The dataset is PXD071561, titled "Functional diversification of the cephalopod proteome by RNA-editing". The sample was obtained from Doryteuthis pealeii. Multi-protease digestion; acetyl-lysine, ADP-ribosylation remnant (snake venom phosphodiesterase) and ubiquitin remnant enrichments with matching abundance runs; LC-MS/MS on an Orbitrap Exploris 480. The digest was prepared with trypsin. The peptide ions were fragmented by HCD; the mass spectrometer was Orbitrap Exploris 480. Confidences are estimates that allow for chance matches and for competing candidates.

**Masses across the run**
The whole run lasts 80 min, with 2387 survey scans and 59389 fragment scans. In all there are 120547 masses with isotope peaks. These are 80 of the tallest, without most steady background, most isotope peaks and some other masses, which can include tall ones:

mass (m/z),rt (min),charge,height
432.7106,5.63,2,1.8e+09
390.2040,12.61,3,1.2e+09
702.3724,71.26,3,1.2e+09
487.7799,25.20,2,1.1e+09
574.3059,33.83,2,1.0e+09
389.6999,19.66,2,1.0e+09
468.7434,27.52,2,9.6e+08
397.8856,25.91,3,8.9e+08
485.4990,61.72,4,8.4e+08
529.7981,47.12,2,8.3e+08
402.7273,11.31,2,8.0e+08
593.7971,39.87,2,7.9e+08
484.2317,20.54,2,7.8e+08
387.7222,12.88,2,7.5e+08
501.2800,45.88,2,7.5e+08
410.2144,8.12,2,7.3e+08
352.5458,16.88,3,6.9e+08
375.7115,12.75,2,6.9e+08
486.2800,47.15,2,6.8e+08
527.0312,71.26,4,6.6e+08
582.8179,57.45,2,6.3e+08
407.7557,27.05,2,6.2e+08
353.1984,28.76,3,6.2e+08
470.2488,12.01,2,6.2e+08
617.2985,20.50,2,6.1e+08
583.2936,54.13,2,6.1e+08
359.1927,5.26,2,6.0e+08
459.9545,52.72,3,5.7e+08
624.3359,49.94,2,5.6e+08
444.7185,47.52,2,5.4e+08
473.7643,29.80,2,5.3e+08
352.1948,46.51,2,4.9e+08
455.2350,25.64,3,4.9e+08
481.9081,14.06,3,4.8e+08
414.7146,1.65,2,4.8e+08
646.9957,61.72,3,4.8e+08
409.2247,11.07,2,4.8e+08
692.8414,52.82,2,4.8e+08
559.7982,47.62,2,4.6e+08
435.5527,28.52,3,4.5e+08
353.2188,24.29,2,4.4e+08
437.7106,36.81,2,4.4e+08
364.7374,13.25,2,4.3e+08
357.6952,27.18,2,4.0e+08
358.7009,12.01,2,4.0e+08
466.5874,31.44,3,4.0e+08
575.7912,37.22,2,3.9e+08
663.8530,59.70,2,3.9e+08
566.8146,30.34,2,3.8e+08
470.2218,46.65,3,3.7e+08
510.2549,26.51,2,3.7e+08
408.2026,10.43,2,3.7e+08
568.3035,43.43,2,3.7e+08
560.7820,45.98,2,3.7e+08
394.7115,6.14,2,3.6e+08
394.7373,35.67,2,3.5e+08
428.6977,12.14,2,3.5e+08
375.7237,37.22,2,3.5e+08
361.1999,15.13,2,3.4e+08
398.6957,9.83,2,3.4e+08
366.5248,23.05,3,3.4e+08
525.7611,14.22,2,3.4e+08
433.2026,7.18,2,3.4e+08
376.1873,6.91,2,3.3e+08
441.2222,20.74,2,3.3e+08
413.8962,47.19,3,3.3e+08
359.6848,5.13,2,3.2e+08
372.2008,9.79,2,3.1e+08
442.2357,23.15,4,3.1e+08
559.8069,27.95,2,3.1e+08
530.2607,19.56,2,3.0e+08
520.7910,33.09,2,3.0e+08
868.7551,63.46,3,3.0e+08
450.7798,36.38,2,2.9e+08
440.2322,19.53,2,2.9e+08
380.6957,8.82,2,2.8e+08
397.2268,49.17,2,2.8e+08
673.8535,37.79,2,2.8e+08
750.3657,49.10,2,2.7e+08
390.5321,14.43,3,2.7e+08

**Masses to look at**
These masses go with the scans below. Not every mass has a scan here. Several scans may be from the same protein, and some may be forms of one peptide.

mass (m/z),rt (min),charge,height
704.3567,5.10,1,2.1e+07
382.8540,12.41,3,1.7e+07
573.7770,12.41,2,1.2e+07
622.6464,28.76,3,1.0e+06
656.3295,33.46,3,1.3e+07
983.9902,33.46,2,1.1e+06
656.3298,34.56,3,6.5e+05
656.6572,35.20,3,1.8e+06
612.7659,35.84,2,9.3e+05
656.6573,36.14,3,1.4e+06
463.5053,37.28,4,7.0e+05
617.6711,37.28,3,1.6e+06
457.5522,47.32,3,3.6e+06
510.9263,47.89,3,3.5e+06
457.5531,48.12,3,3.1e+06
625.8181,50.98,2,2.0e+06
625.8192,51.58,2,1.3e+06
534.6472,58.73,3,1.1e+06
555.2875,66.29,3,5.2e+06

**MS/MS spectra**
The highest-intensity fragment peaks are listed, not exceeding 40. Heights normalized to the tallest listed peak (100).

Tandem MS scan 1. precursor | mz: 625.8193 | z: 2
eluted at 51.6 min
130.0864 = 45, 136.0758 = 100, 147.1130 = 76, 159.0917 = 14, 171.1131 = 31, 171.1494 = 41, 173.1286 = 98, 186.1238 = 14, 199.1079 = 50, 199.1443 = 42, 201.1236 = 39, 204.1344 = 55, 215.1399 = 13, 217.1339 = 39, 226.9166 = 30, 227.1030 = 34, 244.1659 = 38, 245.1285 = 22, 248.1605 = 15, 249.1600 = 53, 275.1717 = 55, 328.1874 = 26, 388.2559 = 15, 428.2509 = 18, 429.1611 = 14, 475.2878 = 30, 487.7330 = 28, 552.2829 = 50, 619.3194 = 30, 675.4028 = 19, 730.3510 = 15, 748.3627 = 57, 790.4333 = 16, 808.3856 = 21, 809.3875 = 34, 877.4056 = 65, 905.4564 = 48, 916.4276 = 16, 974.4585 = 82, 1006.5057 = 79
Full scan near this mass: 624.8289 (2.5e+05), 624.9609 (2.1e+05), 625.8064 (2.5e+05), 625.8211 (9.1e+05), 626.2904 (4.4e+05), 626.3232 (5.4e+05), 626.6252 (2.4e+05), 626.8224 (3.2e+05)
Fragment ions: 147.1130 = y_1 +K | 204.1344 = y_2 +G | 275.1717 = y_3 +A | 388.2559 = y_4 +I | 475.2878 = y_5 +S | 675.4028 = y_7 +SI | 790.4333 = y_8 +D | 905.4564 = y_9 +D | 1006.5057 = y_10 +T | 552.2829 = y_11^2 +P | 245.1285 = b_2 +FP | 130.0864 = y_1-NH3 | 186.1238 = y_2-H2O | 217.1339 = a_2 | 429.1611 = internal PTDD
Interpretation: FPTDDSISIAGK
Estimated confidence: 99%

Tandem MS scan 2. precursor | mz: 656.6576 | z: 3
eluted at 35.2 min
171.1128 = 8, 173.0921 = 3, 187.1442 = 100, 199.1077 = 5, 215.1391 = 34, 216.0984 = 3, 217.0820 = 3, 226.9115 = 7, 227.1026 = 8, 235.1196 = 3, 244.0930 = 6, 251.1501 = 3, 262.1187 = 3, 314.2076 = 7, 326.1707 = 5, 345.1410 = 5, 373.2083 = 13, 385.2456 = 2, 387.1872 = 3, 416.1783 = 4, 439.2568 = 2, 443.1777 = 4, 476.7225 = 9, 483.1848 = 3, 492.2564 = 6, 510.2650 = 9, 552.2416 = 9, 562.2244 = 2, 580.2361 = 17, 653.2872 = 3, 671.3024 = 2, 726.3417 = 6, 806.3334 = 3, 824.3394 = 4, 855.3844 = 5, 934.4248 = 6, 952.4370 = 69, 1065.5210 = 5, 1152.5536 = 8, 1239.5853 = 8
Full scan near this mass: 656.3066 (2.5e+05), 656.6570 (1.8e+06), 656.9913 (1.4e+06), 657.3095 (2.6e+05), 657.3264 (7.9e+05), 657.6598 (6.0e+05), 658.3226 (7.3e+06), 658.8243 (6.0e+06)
Fragment ions: 373.2083 = y_3 +PEK | 510.2650 = y_4 +H | 726.3417 = y_6 +TD | 855.3844 = y_7 +Q(deam) | 952.4370 = y_8 +P | 476.7225 = y_8^2 | 1065.5210 = y_9 +I | 1152.5536 = y_10 +S | 1239.5853 = y_11 +S | 215.1391 = b_2 +TI | 314.2076 = b_3 +V | 385.2456 = b_4 +A | 492.2564 = y_4-H2O | 934.4248 = y_8-H2O | 187.1442 = a_2 | 171.1128 = internal VA | 173.0921 = internal AT | 199.1077 = internal PQ(deam)-CO | 216.0984 = internal QS | 217.0820 = internal TD | 227.1026 = internal PQ(deam) | 235.1196 = internal HP | 244.0930 = internal DQ | 345.1410 = internal TDQ | 387.1872 = internal VATD | 416.1783 = internal ATDQ | 443.1777 = internal PQ(deam)TD | 483.1848 = internal Q(deam)TDH | 580.2361 = internal PQ(deam)TDH
Interpretation: TIVATDQSSIPQ(deam)TDHPEK
Estimated confidence: 99%

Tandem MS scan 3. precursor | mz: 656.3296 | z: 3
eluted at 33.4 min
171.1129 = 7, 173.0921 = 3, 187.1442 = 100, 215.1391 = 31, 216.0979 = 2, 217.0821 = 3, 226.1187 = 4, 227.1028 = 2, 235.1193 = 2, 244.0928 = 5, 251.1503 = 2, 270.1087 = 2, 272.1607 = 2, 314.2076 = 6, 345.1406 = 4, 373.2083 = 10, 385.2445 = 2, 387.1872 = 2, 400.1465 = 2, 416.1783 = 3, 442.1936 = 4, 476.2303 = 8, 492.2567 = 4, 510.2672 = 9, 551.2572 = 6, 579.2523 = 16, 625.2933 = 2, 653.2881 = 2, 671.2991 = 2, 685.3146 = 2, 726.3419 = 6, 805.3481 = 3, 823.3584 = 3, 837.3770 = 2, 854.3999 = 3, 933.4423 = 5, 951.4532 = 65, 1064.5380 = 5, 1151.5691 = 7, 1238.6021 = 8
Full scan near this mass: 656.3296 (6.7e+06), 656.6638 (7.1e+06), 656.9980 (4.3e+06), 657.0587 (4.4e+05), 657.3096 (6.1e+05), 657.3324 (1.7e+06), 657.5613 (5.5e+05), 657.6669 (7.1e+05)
Compared with scan 2, this peptide measures about 0.98 Da lighter. Recurring here: that scan's b_2, b_3, b_4, y_3, y_4 and y_6. Shifted by that mass, divided by the ion's charge: scan 2's y_7 to 854.3999, y_8 to 951.4532, y_8^2 to 476.2303, y_9 to 1064.5380, y_10 to 1151.5691.
Fragment ions: 373.2083 = y_3 +PEK | 510.2672 = y_4 +H | 625.2933 = y_5 +D | 726.3419 = y_6 +T | 854.3999 = y_7 +Q | 951.4532 = y_8 +P | 476.2303 = y_8^2 | 1064.5380 = y_9 +I | 1151.5691 = y_10 +S | 1238.6021 = y_11 +S | 215.1391 = b_2 +TI | 314.2076 = b_3 +V | 385.2445 = b_4 +A | 492.2567 = y_4-H2O | 837.3770 = y_7-NH3 | 933.4423 = y_8-H2O | 187.1442 = a_2 | 171.1129 = internal VA | 173.0921 = internal AT | 216.0979 = internal QS | 217.0821 = internal TD | 226.1187 = internal PQ | 227.1028 = internal PE | 235.1193 = internal HP | 244.0928 = internal DQ | 272.1607 = internal VAT | 345.1406 = internal TDQ | 387.1872 = internal VATD | 416.1783 = internal ATDQ | 442.1936 = internal PQTD | 579.2523 = internal PQTDH
Interpretation: TIVATDQSSIPQTDHPEK
Estimated confidence: 99%

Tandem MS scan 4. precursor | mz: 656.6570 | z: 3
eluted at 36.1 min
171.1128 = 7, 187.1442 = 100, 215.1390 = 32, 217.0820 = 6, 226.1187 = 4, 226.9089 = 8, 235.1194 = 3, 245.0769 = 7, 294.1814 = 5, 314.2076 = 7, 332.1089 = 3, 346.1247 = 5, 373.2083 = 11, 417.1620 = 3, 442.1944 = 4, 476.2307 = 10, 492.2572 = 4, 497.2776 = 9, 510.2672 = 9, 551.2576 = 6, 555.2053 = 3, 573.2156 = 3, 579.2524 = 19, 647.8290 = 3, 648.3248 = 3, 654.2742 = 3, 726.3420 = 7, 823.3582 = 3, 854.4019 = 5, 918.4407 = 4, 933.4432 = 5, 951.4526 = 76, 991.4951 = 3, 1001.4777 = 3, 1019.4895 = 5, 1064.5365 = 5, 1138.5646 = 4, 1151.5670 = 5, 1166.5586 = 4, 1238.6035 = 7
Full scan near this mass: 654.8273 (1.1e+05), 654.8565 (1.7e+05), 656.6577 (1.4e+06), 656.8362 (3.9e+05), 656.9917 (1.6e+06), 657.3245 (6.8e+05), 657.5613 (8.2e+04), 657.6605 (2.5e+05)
Same precursor as scan 2. A modification may sit on another residue here, which would move the fragments between the two sites. Recurring here: that scan's b_2, b_3, y_3, y_4 and y_6.
Fragment ions: 373.2083 = y_3 +PEK | 510.2672 = y_4 +H | 726.3420 = y_6 +TD | 854.4019 = y_7 +Q | 951.4526 = y_8 +P | 476.2307 = y_8^2 | 1064.5365 = y_9 +I | 1151.5670 = y_10 +S | 1238.6035 = y_11 +S | 215.1390 = b_2 +TI | 314.2076 = b_3 +V | 492.2572 = y_4-H2O | 933.4432 = y_8-H2O | 187.1442 = a_2 | 171.1128 = internal VA | 217.0820 = internal TD | 226.1187 = internal PQ | 235.1194 = internal HP | 245.0769 = internal DQ(deam) | 332.1089 = internal DQ(deam)S | 346.1247 = internal TDQ(deam) | 417.1620 = internal ATDQ(deam) | 442.1944 = internal PQTD | 579.2524 = internal PQTDH
Interpretation: TIVATDQ(deam)SSIPQTDHPEK
Estimated confidence: 90%

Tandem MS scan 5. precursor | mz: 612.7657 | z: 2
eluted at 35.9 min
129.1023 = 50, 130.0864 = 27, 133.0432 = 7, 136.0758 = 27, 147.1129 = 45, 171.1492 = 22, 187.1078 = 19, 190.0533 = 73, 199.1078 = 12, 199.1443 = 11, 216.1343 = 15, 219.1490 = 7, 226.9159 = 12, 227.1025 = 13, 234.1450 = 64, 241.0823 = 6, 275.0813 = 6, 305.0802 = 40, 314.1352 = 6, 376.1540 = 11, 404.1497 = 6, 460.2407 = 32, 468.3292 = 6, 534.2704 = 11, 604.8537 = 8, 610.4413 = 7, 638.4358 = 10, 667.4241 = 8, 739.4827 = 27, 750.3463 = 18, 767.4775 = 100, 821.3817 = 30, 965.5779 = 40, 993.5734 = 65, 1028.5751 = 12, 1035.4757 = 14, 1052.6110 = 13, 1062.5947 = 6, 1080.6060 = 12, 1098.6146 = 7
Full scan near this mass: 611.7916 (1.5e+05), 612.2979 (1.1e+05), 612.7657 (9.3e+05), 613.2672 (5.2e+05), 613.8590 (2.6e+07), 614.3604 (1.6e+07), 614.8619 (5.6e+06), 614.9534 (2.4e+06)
Fragment ions: 147.1129 = y_1 +K | 534.2704 = y_4 +C(cam)NI | 750.3463 = y_6 +SE | 821.3817 = y_7 +A | 1035.4757 = y_9 +DV | 190.0533 = b_1 +(ac)-M(ox) | 305.0802 = b_2 +D | 404.1497 = b_3 +V | 129.1023 = y_1-H2O | 130.0864 = y_1-NH3 | 241.0823 = b_2-CH4SO | 376.1540 = a_3 | 133.0432 = Imm-C(cam)
Interpretation: (ac)-M(ox)DVASEC(cam)NIK
Estimated confidence: 99%

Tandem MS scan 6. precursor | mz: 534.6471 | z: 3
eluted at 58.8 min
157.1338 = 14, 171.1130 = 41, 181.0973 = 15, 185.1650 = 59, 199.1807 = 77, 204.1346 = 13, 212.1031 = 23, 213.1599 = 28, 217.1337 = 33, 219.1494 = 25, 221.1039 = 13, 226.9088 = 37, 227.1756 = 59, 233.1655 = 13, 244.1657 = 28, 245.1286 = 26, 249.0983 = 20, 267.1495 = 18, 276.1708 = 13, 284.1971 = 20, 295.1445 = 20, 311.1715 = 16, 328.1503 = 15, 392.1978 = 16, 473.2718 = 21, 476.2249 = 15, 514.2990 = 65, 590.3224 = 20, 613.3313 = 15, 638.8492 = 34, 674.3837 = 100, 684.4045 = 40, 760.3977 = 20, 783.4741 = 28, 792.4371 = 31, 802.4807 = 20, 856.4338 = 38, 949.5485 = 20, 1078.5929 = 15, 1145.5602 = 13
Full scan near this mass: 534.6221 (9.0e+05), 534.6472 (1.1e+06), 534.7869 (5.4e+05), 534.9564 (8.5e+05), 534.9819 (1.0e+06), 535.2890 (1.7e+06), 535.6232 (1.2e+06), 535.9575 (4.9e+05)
Fragment ions: 674.3837 = y_6 | 802.4807 = y_7 +K | 949.5485 = y_8 +F | 1078.5929 = y_9 +E | 590.3224 = y_10^2 +T | 638.8492 = y_11^2 +P | 227.1756 = b_2 +LL | 199.1807 = a_2 | 328.1503 = internal PTE
Interpretation: LLVPTEFKPTLSTR
Estimated confidence: 99%
Probable second peptide in the scan: IGIVGLPNVGK [z=2] - 171.1130 = b_2 | 204.1346 = y_2 | 284.1971 = b_3 | 514.2990 = y_5 | 684.4045 = y_7 | 783.4741 = y_8

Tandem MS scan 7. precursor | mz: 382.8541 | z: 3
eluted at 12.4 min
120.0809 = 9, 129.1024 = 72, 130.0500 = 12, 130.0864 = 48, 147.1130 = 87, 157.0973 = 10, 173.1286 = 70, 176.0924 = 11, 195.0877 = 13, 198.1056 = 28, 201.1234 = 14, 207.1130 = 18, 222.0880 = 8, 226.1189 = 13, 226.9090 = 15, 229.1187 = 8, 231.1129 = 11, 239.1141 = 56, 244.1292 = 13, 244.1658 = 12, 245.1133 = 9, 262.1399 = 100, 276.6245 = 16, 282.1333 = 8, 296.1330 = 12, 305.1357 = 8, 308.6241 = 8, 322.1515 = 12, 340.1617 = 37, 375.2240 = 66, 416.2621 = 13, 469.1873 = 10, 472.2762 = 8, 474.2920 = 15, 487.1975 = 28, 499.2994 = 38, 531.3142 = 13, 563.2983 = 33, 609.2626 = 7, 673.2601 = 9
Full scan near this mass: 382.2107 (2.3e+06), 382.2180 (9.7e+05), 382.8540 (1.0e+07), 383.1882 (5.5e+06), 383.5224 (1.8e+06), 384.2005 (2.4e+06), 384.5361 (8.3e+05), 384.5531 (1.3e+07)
Fragment ions: 147.1130 = y_1 +K | 262.1399 = y_2 +D | 375.2240 = y_3 +L | 474.2920 = y_4 +V | 531.3142 = y_5 +G | 239.1141 = b_2 +TH | 340.1617 = b_3 +T | 487.1975 = b_4 +M(ox) | 308.6241 = b_5^2 +E | 673.2601 = b_6 +G | 129.1024 = y_1-H2O | 130.0864 = y_1-NH3 | 244.1292 = y_2-H2O | 245.1133 = y_2-NH3 | 322.1515 = b_3-H2O | 469.1873 = b_4-H2O | 609.2626 = b_6-CH4SO | 157.0973 = internal GV | 201.1234 = internal LD-CO | 229.1187 = internal LD
Interpretation: THTM(ox)EGVLDK
Estimated confidence: 99%

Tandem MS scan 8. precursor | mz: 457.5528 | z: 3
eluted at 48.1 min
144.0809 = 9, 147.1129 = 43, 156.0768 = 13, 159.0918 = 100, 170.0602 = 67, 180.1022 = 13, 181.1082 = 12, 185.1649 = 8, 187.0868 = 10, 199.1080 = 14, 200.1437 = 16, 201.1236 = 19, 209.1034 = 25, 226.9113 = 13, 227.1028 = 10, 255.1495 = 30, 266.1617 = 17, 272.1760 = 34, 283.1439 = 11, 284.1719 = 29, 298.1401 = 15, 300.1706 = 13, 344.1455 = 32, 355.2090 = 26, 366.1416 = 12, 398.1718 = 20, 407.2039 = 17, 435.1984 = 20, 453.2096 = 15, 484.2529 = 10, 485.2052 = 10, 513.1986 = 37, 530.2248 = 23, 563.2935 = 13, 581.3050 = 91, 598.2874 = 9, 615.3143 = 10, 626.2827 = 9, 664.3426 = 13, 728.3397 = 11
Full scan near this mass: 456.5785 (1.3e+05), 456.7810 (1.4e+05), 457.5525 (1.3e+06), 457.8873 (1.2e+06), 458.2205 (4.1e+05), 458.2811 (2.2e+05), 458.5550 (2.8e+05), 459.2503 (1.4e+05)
Fragment ions: 147.1129 = y_1 +K | 284.1719 = y_2 +H | 355.2090 = y_3 +A | 484.2529 = y_4 +E | 581.3050 = y_5 +P | 728.3397 = y_6 +M(ox) | 300.1706 = b_2 +WL | 530.2248 = b_4 +DD | 266.1617 = y_2-H2O | 563.2935 = y_5-H2O | 664.3426 = y_6-CH4SO | 272.1760 = a_2 | 181.1082 = internal AH-CO | 199.1080 = internal PE-CO | 209.1034 = internal AH | 227.1028 = internal PE | 298.1401 = internal PEA | 344.1455 = internal LDD | 435.1984 = internal PEAH | 159.0918 = Imm-W
Interpretation: WLDDIM(ox)PEAHK
Estimated confidence: 99%

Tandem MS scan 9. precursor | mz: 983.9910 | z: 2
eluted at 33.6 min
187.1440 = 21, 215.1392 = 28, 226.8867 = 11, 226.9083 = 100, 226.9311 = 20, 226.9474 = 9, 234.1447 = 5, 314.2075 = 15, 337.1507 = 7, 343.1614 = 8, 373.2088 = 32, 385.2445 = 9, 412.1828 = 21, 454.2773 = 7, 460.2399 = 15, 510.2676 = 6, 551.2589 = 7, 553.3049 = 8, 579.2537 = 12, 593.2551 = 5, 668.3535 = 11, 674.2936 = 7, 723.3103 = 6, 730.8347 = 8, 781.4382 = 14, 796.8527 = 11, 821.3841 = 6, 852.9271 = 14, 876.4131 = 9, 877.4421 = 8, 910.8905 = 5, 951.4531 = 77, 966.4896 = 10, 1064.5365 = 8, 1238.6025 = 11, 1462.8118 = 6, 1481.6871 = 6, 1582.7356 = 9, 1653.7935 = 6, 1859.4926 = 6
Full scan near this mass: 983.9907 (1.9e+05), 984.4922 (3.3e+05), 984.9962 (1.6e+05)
Same neutral mass as scan 3, at another charge and at about the same time. Recurring here: that scan's b_2, b_3, b_4, y_3, y_4, y_8, y_9 and y_11.
Fragment ions: 373.2088 = y_3 +PEK | 510.2676 = y_4 +H | 951.4531 = y_8 | 1064.5365 = y_9 +I | 1238.6025 = y_11 +SS | 1481.6871 = y_13 +DQ | 1582.7356 = y_14 +T | 215.1392 = b_2 +TI | 314.2075 = b_3 +V | 385.2445 = b_4 +A | 187.1440 = a_2 | 579.2537 = internal PQTDH
Interpretation: TIVATDQSSIPQTDHPEK
Estimated confidence: 99%

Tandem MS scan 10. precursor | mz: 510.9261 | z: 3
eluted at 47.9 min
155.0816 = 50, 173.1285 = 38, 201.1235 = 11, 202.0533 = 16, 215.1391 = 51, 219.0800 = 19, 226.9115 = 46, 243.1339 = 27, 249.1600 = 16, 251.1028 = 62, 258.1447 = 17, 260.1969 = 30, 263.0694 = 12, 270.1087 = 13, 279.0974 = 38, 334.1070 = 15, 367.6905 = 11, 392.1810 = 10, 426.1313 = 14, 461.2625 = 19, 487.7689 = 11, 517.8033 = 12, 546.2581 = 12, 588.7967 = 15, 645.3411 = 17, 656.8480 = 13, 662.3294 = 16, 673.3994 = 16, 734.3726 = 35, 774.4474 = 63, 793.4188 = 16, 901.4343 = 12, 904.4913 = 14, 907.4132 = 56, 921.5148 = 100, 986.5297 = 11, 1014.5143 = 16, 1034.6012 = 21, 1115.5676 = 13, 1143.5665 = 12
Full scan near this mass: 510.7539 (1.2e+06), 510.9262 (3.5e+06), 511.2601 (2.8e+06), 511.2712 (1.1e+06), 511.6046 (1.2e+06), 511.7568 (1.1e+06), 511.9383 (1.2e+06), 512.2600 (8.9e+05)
Fragment ions: 260.1969 = y_2 +LK | 673.3994 = y_5 +QRE | 774.4474 = y_6 +T | 921.5148 = y_7 +F | 461.2625 = y_7^2 | 1034.6012 = y_8 +I | 517.8033 = y_8^2 | 656.8480 = y_10^2 +DY | 219.0800 = b_2 +AM(ox) | 334.1070 = b_3 +D | 904.4913 = y_7-NH3 | 155.0816 = b_2-CH4SO | 270.1087 = b_3-CH4SO | 546.2581 = b_5-CH4SO | 392.1810 = internal DYI | 426.1313 = internal M(ox)DY
Interpretation: AM(ox)DYIFTQRELK
Estimated confidence: 98%

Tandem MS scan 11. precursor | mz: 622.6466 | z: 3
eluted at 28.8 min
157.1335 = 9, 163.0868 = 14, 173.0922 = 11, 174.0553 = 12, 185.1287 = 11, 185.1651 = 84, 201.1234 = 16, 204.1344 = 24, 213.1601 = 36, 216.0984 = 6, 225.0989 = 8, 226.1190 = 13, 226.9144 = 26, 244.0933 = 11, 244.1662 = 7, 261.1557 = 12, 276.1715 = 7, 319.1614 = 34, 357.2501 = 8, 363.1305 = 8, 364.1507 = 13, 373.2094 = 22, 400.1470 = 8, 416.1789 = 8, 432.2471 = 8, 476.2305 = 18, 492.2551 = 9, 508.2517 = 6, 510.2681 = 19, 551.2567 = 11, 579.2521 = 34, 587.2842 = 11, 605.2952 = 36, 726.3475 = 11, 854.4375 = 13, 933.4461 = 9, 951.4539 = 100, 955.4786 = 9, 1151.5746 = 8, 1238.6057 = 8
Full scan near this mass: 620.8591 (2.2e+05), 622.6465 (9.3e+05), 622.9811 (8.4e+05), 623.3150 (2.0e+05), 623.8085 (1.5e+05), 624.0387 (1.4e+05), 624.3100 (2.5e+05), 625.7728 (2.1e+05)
Relative to scan 3, the neutral mass is about 101.05 Da lighter. The peaks in common include that scan's y_3, y_4, y_6, y_8, y_8^2, y_10 and y_11. Moved by the same mass: scan 3's b_3 to 213.1601 (b_2 here).
Fragment ions: 373.2094 = y_3 +PEK | 510.2681 = y_4 +H | 726.3475 = y_6 +TD | 951.4539 = y_8 +PQ | 476.2305 = y_8^2 | 1151.5746 = y_10 +SI | 1238.6057 = y_11 +S | 213.1601 = b_2 +IV | 492.2551 = y_4-H2O | 933.4461 = y_8-H2O | 185.1651 = a_2 | 173.0922 = internal AT | 201.1234 = internal SI | 216.0984 = internal QS | 226.1190 = internal PQ | 244.0933 = internal DQ | 416.1789 = internal ATDQ | 579.2521 = internal PQTDH
Interpretation: IVATDQSSIPQTDHPEK
Estimated confidence: 90%

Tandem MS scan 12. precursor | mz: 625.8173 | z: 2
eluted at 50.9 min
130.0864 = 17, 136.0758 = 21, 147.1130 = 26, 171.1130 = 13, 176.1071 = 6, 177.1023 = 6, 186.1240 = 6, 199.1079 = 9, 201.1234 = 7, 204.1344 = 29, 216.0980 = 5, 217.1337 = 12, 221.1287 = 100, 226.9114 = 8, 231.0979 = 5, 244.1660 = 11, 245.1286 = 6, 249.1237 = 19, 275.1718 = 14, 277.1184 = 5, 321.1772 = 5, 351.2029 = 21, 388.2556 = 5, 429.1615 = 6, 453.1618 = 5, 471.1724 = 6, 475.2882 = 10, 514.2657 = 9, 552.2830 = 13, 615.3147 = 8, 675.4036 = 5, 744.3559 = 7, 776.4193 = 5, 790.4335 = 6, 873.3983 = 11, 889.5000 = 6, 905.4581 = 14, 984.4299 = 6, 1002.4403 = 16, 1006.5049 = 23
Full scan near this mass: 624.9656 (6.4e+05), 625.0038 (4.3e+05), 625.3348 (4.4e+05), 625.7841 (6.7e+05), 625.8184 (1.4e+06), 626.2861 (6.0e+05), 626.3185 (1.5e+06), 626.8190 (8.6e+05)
The same precursor as scan 1. Recurring here: that scan's y_3, y_4, y_5, y_7, y_8, y_9, y_10 and y_11^2.
Fragment ions: 147.1130 = y_1 +K | 204.1344 = y_2 +G | 275.1718 = y_3 +A | 388.2556 = y_4 +I | 475.2882 = y_5 +S | 675.4036 = y_7 +SI | 790.4335 = y_8 +D | 905.4581 = y_9 +D | 1006.5049 = y_10 +T | 552.2830 = y_11^2 +P | 245.1286 = b_2 +FP | 130.0864 = y_1-NH3 | 186.1240 = y_2-H2O | 217.1337 = a_2 | 429.1615 = internal PTDD
Interpretation: FPTDDSISIAGK
Estimated confidence: 99%

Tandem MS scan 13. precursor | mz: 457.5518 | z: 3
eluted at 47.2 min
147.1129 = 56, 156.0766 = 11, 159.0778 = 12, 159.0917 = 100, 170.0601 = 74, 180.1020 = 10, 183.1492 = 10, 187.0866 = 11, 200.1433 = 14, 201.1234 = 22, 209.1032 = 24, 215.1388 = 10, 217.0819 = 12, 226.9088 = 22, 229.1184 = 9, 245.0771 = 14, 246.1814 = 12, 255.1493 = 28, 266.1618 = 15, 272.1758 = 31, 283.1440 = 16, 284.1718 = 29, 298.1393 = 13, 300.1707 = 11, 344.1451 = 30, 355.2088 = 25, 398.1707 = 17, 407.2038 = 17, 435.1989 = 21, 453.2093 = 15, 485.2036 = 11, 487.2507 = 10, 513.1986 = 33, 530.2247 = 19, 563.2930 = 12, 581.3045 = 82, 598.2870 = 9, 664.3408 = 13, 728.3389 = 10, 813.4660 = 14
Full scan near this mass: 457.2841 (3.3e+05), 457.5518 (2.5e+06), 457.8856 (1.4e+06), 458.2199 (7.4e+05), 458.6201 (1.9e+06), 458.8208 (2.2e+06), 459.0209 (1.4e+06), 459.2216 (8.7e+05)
The same precursor as scan 8. Shared peaks include scan 8's b_2, b_4, y_1, y_2, y_3, y_5 and y_6.
Fragment ions: 147.1129 = y_1 +K | 284.1718 = y_2 +H | 355.2088 = y_3 +A | 581.3045 = y_5 +PE | 728.3389 = y_6 +M(ox) | 300.1707 = b_2 +WL | 530.2247 = b_4 +DD | 266.1618 = y_2-H2O | 563.2930 = y_5-H2O | 664.3408 = y_6-CH4SO | 272.1758 = a_2 | 201.1234 = internal LD-CO | 209.1032 = internal AH | 229.1184 = internal LD | 298.1393 = internal PEA | 344.1451 = internal LDD | 435.1989 = internal PEAH | 159.0917 = Imm-W
Interpretation: WLDDIM(ox)PEAHK
Estimated confidence: 99%

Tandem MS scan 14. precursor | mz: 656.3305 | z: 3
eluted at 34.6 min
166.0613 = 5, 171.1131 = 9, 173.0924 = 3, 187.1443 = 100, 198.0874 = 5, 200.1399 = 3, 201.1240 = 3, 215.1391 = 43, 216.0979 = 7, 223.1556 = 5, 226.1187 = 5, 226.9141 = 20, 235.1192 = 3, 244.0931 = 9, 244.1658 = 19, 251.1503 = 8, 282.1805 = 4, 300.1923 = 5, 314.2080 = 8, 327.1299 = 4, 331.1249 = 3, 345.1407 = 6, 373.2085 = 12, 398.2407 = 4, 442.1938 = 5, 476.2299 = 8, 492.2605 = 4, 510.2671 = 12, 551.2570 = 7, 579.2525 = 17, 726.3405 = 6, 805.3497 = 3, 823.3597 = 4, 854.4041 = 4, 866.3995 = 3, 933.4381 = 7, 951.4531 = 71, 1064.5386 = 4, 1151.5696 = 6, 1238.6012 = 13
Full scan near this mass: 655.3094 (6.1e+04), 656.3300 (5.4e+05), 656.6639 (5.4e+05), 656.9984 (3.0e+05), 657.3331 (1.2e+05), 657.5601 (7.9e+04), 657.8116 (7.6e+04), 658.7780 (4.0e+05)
The same neutral mass as scan 9, at another charge. Recurring here: scan 9's b_2, b_3, y_3, y_4, y_8, y_9 and y_11.
Fragment ions: 373.2085 = y_3 +PEK | 510.2671 = y_4 +H | 726.3405 = y_6 +TD | 854.4041 = y_7 +Q | 951.4531 = y_8 +P | 476.2299 = y_8^2 | 1064.5386 = y_9 +I | 1151.5696 = y_10 +S | 1238.6012 = y_11 +S | 215.1391 = b_2 +TI | 314.2080 = b_3 +V | 492.2605 = y_4-H2O | 933.4381 = y_8-H2O | 187.1443 = a_2 | 171.1131 = internal VA | 173.0924 = internal AT | 198.0874 = internal QS-H2O | 201.1240 = internal SI | 216.0979 = internal QS | 226.1187 = internal PQ | 235.1192 = internal HP | 244.0931 = internal DQ | 327.1299 = internal TDQ-H2O | 331.1249 = internal DQS | 345.1407 = internal TDQ | 442.1938 = internal PQTD | 579.2525 = internal PQTDH
Interpretation: TIVATDQSSIPQTDHPEK
Estimated confidence: 99%

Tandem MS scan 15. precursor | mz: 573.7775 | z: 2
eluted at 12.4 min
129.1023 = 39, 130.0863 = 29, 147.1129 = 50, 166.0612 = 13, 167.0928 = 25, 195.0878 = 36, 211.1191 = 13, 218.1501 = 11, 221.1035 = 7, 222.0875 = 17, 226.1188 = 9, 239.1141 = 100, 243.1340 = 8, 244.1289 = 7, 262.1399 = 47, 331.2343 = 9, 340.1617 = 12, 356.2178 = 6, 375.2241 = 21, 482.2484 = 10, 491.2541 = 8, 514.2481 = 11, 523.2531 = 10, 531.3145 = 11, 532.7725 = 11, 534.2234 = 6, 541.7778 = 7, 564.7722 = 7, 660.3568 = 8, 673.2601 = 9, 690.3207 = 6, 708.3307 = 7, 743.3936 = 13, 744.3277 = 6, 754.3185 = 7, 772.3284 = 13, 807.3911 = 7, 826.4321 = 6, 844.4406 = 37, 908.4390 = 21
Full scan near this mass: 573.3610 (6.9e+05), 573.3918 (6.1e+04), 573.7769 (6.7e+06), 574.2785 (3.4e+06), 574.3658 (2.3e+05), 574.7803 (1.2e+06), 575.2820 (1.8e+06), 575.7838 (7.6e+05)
The same neutral mass as scan 7, in a different charge state and at about the same time. Recurring here: scan 7's b_2, b_3, b_6, y_1, y_2, y_3 and y_5.
Fragment ions: 147.1129 = y_1 +K | 262.1399 = y_2 +D | 375.2241 = y_3 +L | 531.3145 = y_5 +GV | 660.3568 = y_6 +E | 807.3911 = y_7 +M(ox) | 908.4390 = y_8 +T | 523.2531 = y_9^2 +H | 239.1141 = b_2 +TH | 340.1617 = b_3 +T | 673.2601 = b_6 +M(ox)EG | 772.3284 = b_7 +V | 129.1023 = y_1-H2O | 130.0863 = y_1-NH3 | 244.1289 = y_2-H2O | 743.3936 = y_7-CH4SO | 844.4406 = y_8-CH4SO | 491.2541 = y_9-CH4SO^2 | 514.2481 = y_9-H2O^2 | 221.1035 = b_2-H2O | 708.3307 = b_7-CH4SO | 754.3185 = b_7-H2O | 211.1191 = a_2 | 541.7778 = p-CH4SO^2 | 564.7722 = p-H2O^2
Interpretation: THTM(ox)EGVLDK
Estimated confidence: 99%

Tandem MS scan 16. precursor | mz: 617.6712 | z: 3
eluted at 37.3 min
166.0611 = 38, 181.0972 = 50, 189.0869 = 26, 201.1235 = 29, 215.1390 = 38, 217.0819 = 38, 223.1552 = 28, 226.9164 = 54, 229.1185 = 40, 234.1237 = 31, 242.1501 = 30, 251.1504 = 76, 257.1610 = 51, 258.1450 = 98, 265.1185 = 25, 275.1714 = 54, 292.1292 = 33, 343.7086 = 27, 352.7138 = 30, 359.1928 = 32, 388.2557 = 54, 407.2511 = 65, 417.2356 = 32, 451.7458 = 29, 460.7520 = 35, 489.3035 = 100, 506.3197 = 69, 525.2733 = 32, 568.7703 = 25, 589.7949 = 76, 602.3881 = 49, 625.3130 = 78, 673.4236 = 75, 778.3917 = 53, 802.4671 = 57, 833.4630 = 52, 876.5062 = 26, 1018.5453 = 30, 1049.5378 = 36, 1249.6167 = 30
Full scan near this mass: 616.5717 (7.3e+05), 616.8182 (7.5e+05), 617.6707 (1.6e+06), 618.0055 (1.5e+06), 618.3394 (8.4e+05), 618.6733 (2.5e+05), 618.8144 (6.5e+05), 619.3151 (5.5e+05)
Fragment ions: 275.1714 = y_2 +QK | 388.2557 = y_3 +L | 489.3035 = y_4 +T | 602.3881 = y_5 +L | 673.4236 = y_6 +A | 802.4671 = y_7 +E | 1018.5453 = y_9 +SE | 251.1504 = b_2 +LH | 407.2511 = b_3 +R | 506.3197 = b_4 +V | 352.7138 = b_6^2 +PT | 833.4630 = b_7 +E | 417.2356 = b_7^2 | 460.7520 = b_8^2 +S | 1049.5378 = b_9 +E | 525.2733 = b_9^2 | 589.7949 = b_10^2 +E | 1249.6167 = b_11 +A | 625.3130 = b_11^2 | 257.1610 = y_2-H2O | 258.1450 = y_2-NH3 | 343.7086 = b_6-H2O^2 | 451.7458 = b_8-H2O^2 | 223.1552 = a_2 | 189.0869 = internal ES-CO | 215.1390 = internal LT | 217.0819 = internal ES | 242.1501 = internal LQ
Interpretation: LHRVPTESEEALTLQK
Estimated confidence: 99%

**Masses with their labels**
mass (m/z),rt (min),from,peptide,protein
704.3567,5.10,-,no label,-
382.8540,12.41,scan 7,THTM(ox)EGVLDK,Kinesin heavy chain (P21613)
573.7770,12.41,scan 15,THTM(ox)EGVLDK,Kinesin heavy chain (P21613)
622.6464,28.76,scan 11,IVATDQSSIPQTDHPEK,Anion exchange protein (Q8I8G6)
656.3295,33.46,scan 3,TIVATDQSSIPQTDHPEK,Anion exchange protein (Q8I8G6)
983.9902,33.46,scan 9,TIVATDQSSIPQTDHPEK,Anion exchange protein (Q8I8G6)
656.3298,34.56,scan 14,TIVATDQSSIPQTDHPEK,Anion exchange protein (Q8I8G6)
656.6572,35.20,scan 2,TIVATDQSSIPQ(deam)TDHPEK,Anion exchange protein (Q8I8G6)
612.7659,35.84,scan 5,(ac)-M(ox)DVASEC(cam)NIK,Kinesin heavy chain (P21613)
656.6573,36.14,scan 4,TIVATDQ(deam)SSIPQTDHPEK,Anion exchange protein (Q8I8G6)
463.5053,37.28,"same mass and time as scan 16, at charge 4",LHRVPTESEEALTLQK,Anion exchange protein (A4K8Z5)
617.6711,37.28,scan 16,LHRVPTESEEALTLQK,Anion exchange protein (A4K8Z5)
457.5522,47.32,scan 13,WLDDIM(ox)PEAHK,Anion exchange protein (Q8I8G6)
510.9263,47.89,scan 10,AM(ox)DYIFTQRELK,Anion exchange protein (Q8I8G6)
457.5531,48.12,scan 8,WLDDIM(ox)PEAHK,Anion exchange protein (Q8I8G6)
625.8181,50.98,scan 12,FPTDDSISIAGK,Kinesin heavy chain (P21613)
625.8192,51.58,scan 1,FPTDDSISIAGK,Kinesin heavy chain (P21613)
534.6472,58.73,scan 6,LLVPTEFKPTLSTR,Anion exchange protein (Q8I8G6)
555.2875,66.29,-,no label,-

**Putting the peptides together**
- Scans 1, 5, 7, 12 and 15: 3 peptides of Kinesin heavy chain (P21613, Doryteuthis pealeii). These scans cover residues 1-10, 33-44 and 92-101 of its 967 residues.
- Scans 2, 3, 4, 6, 8, 9, 10, 11, 13 and 14: 5 peptides of Anion exchange protein (Q8I8G6, Doryteuthis pealeii). These scans cover residues 769-782, 1005-1027 and 1087-1104 of its 1198 residues.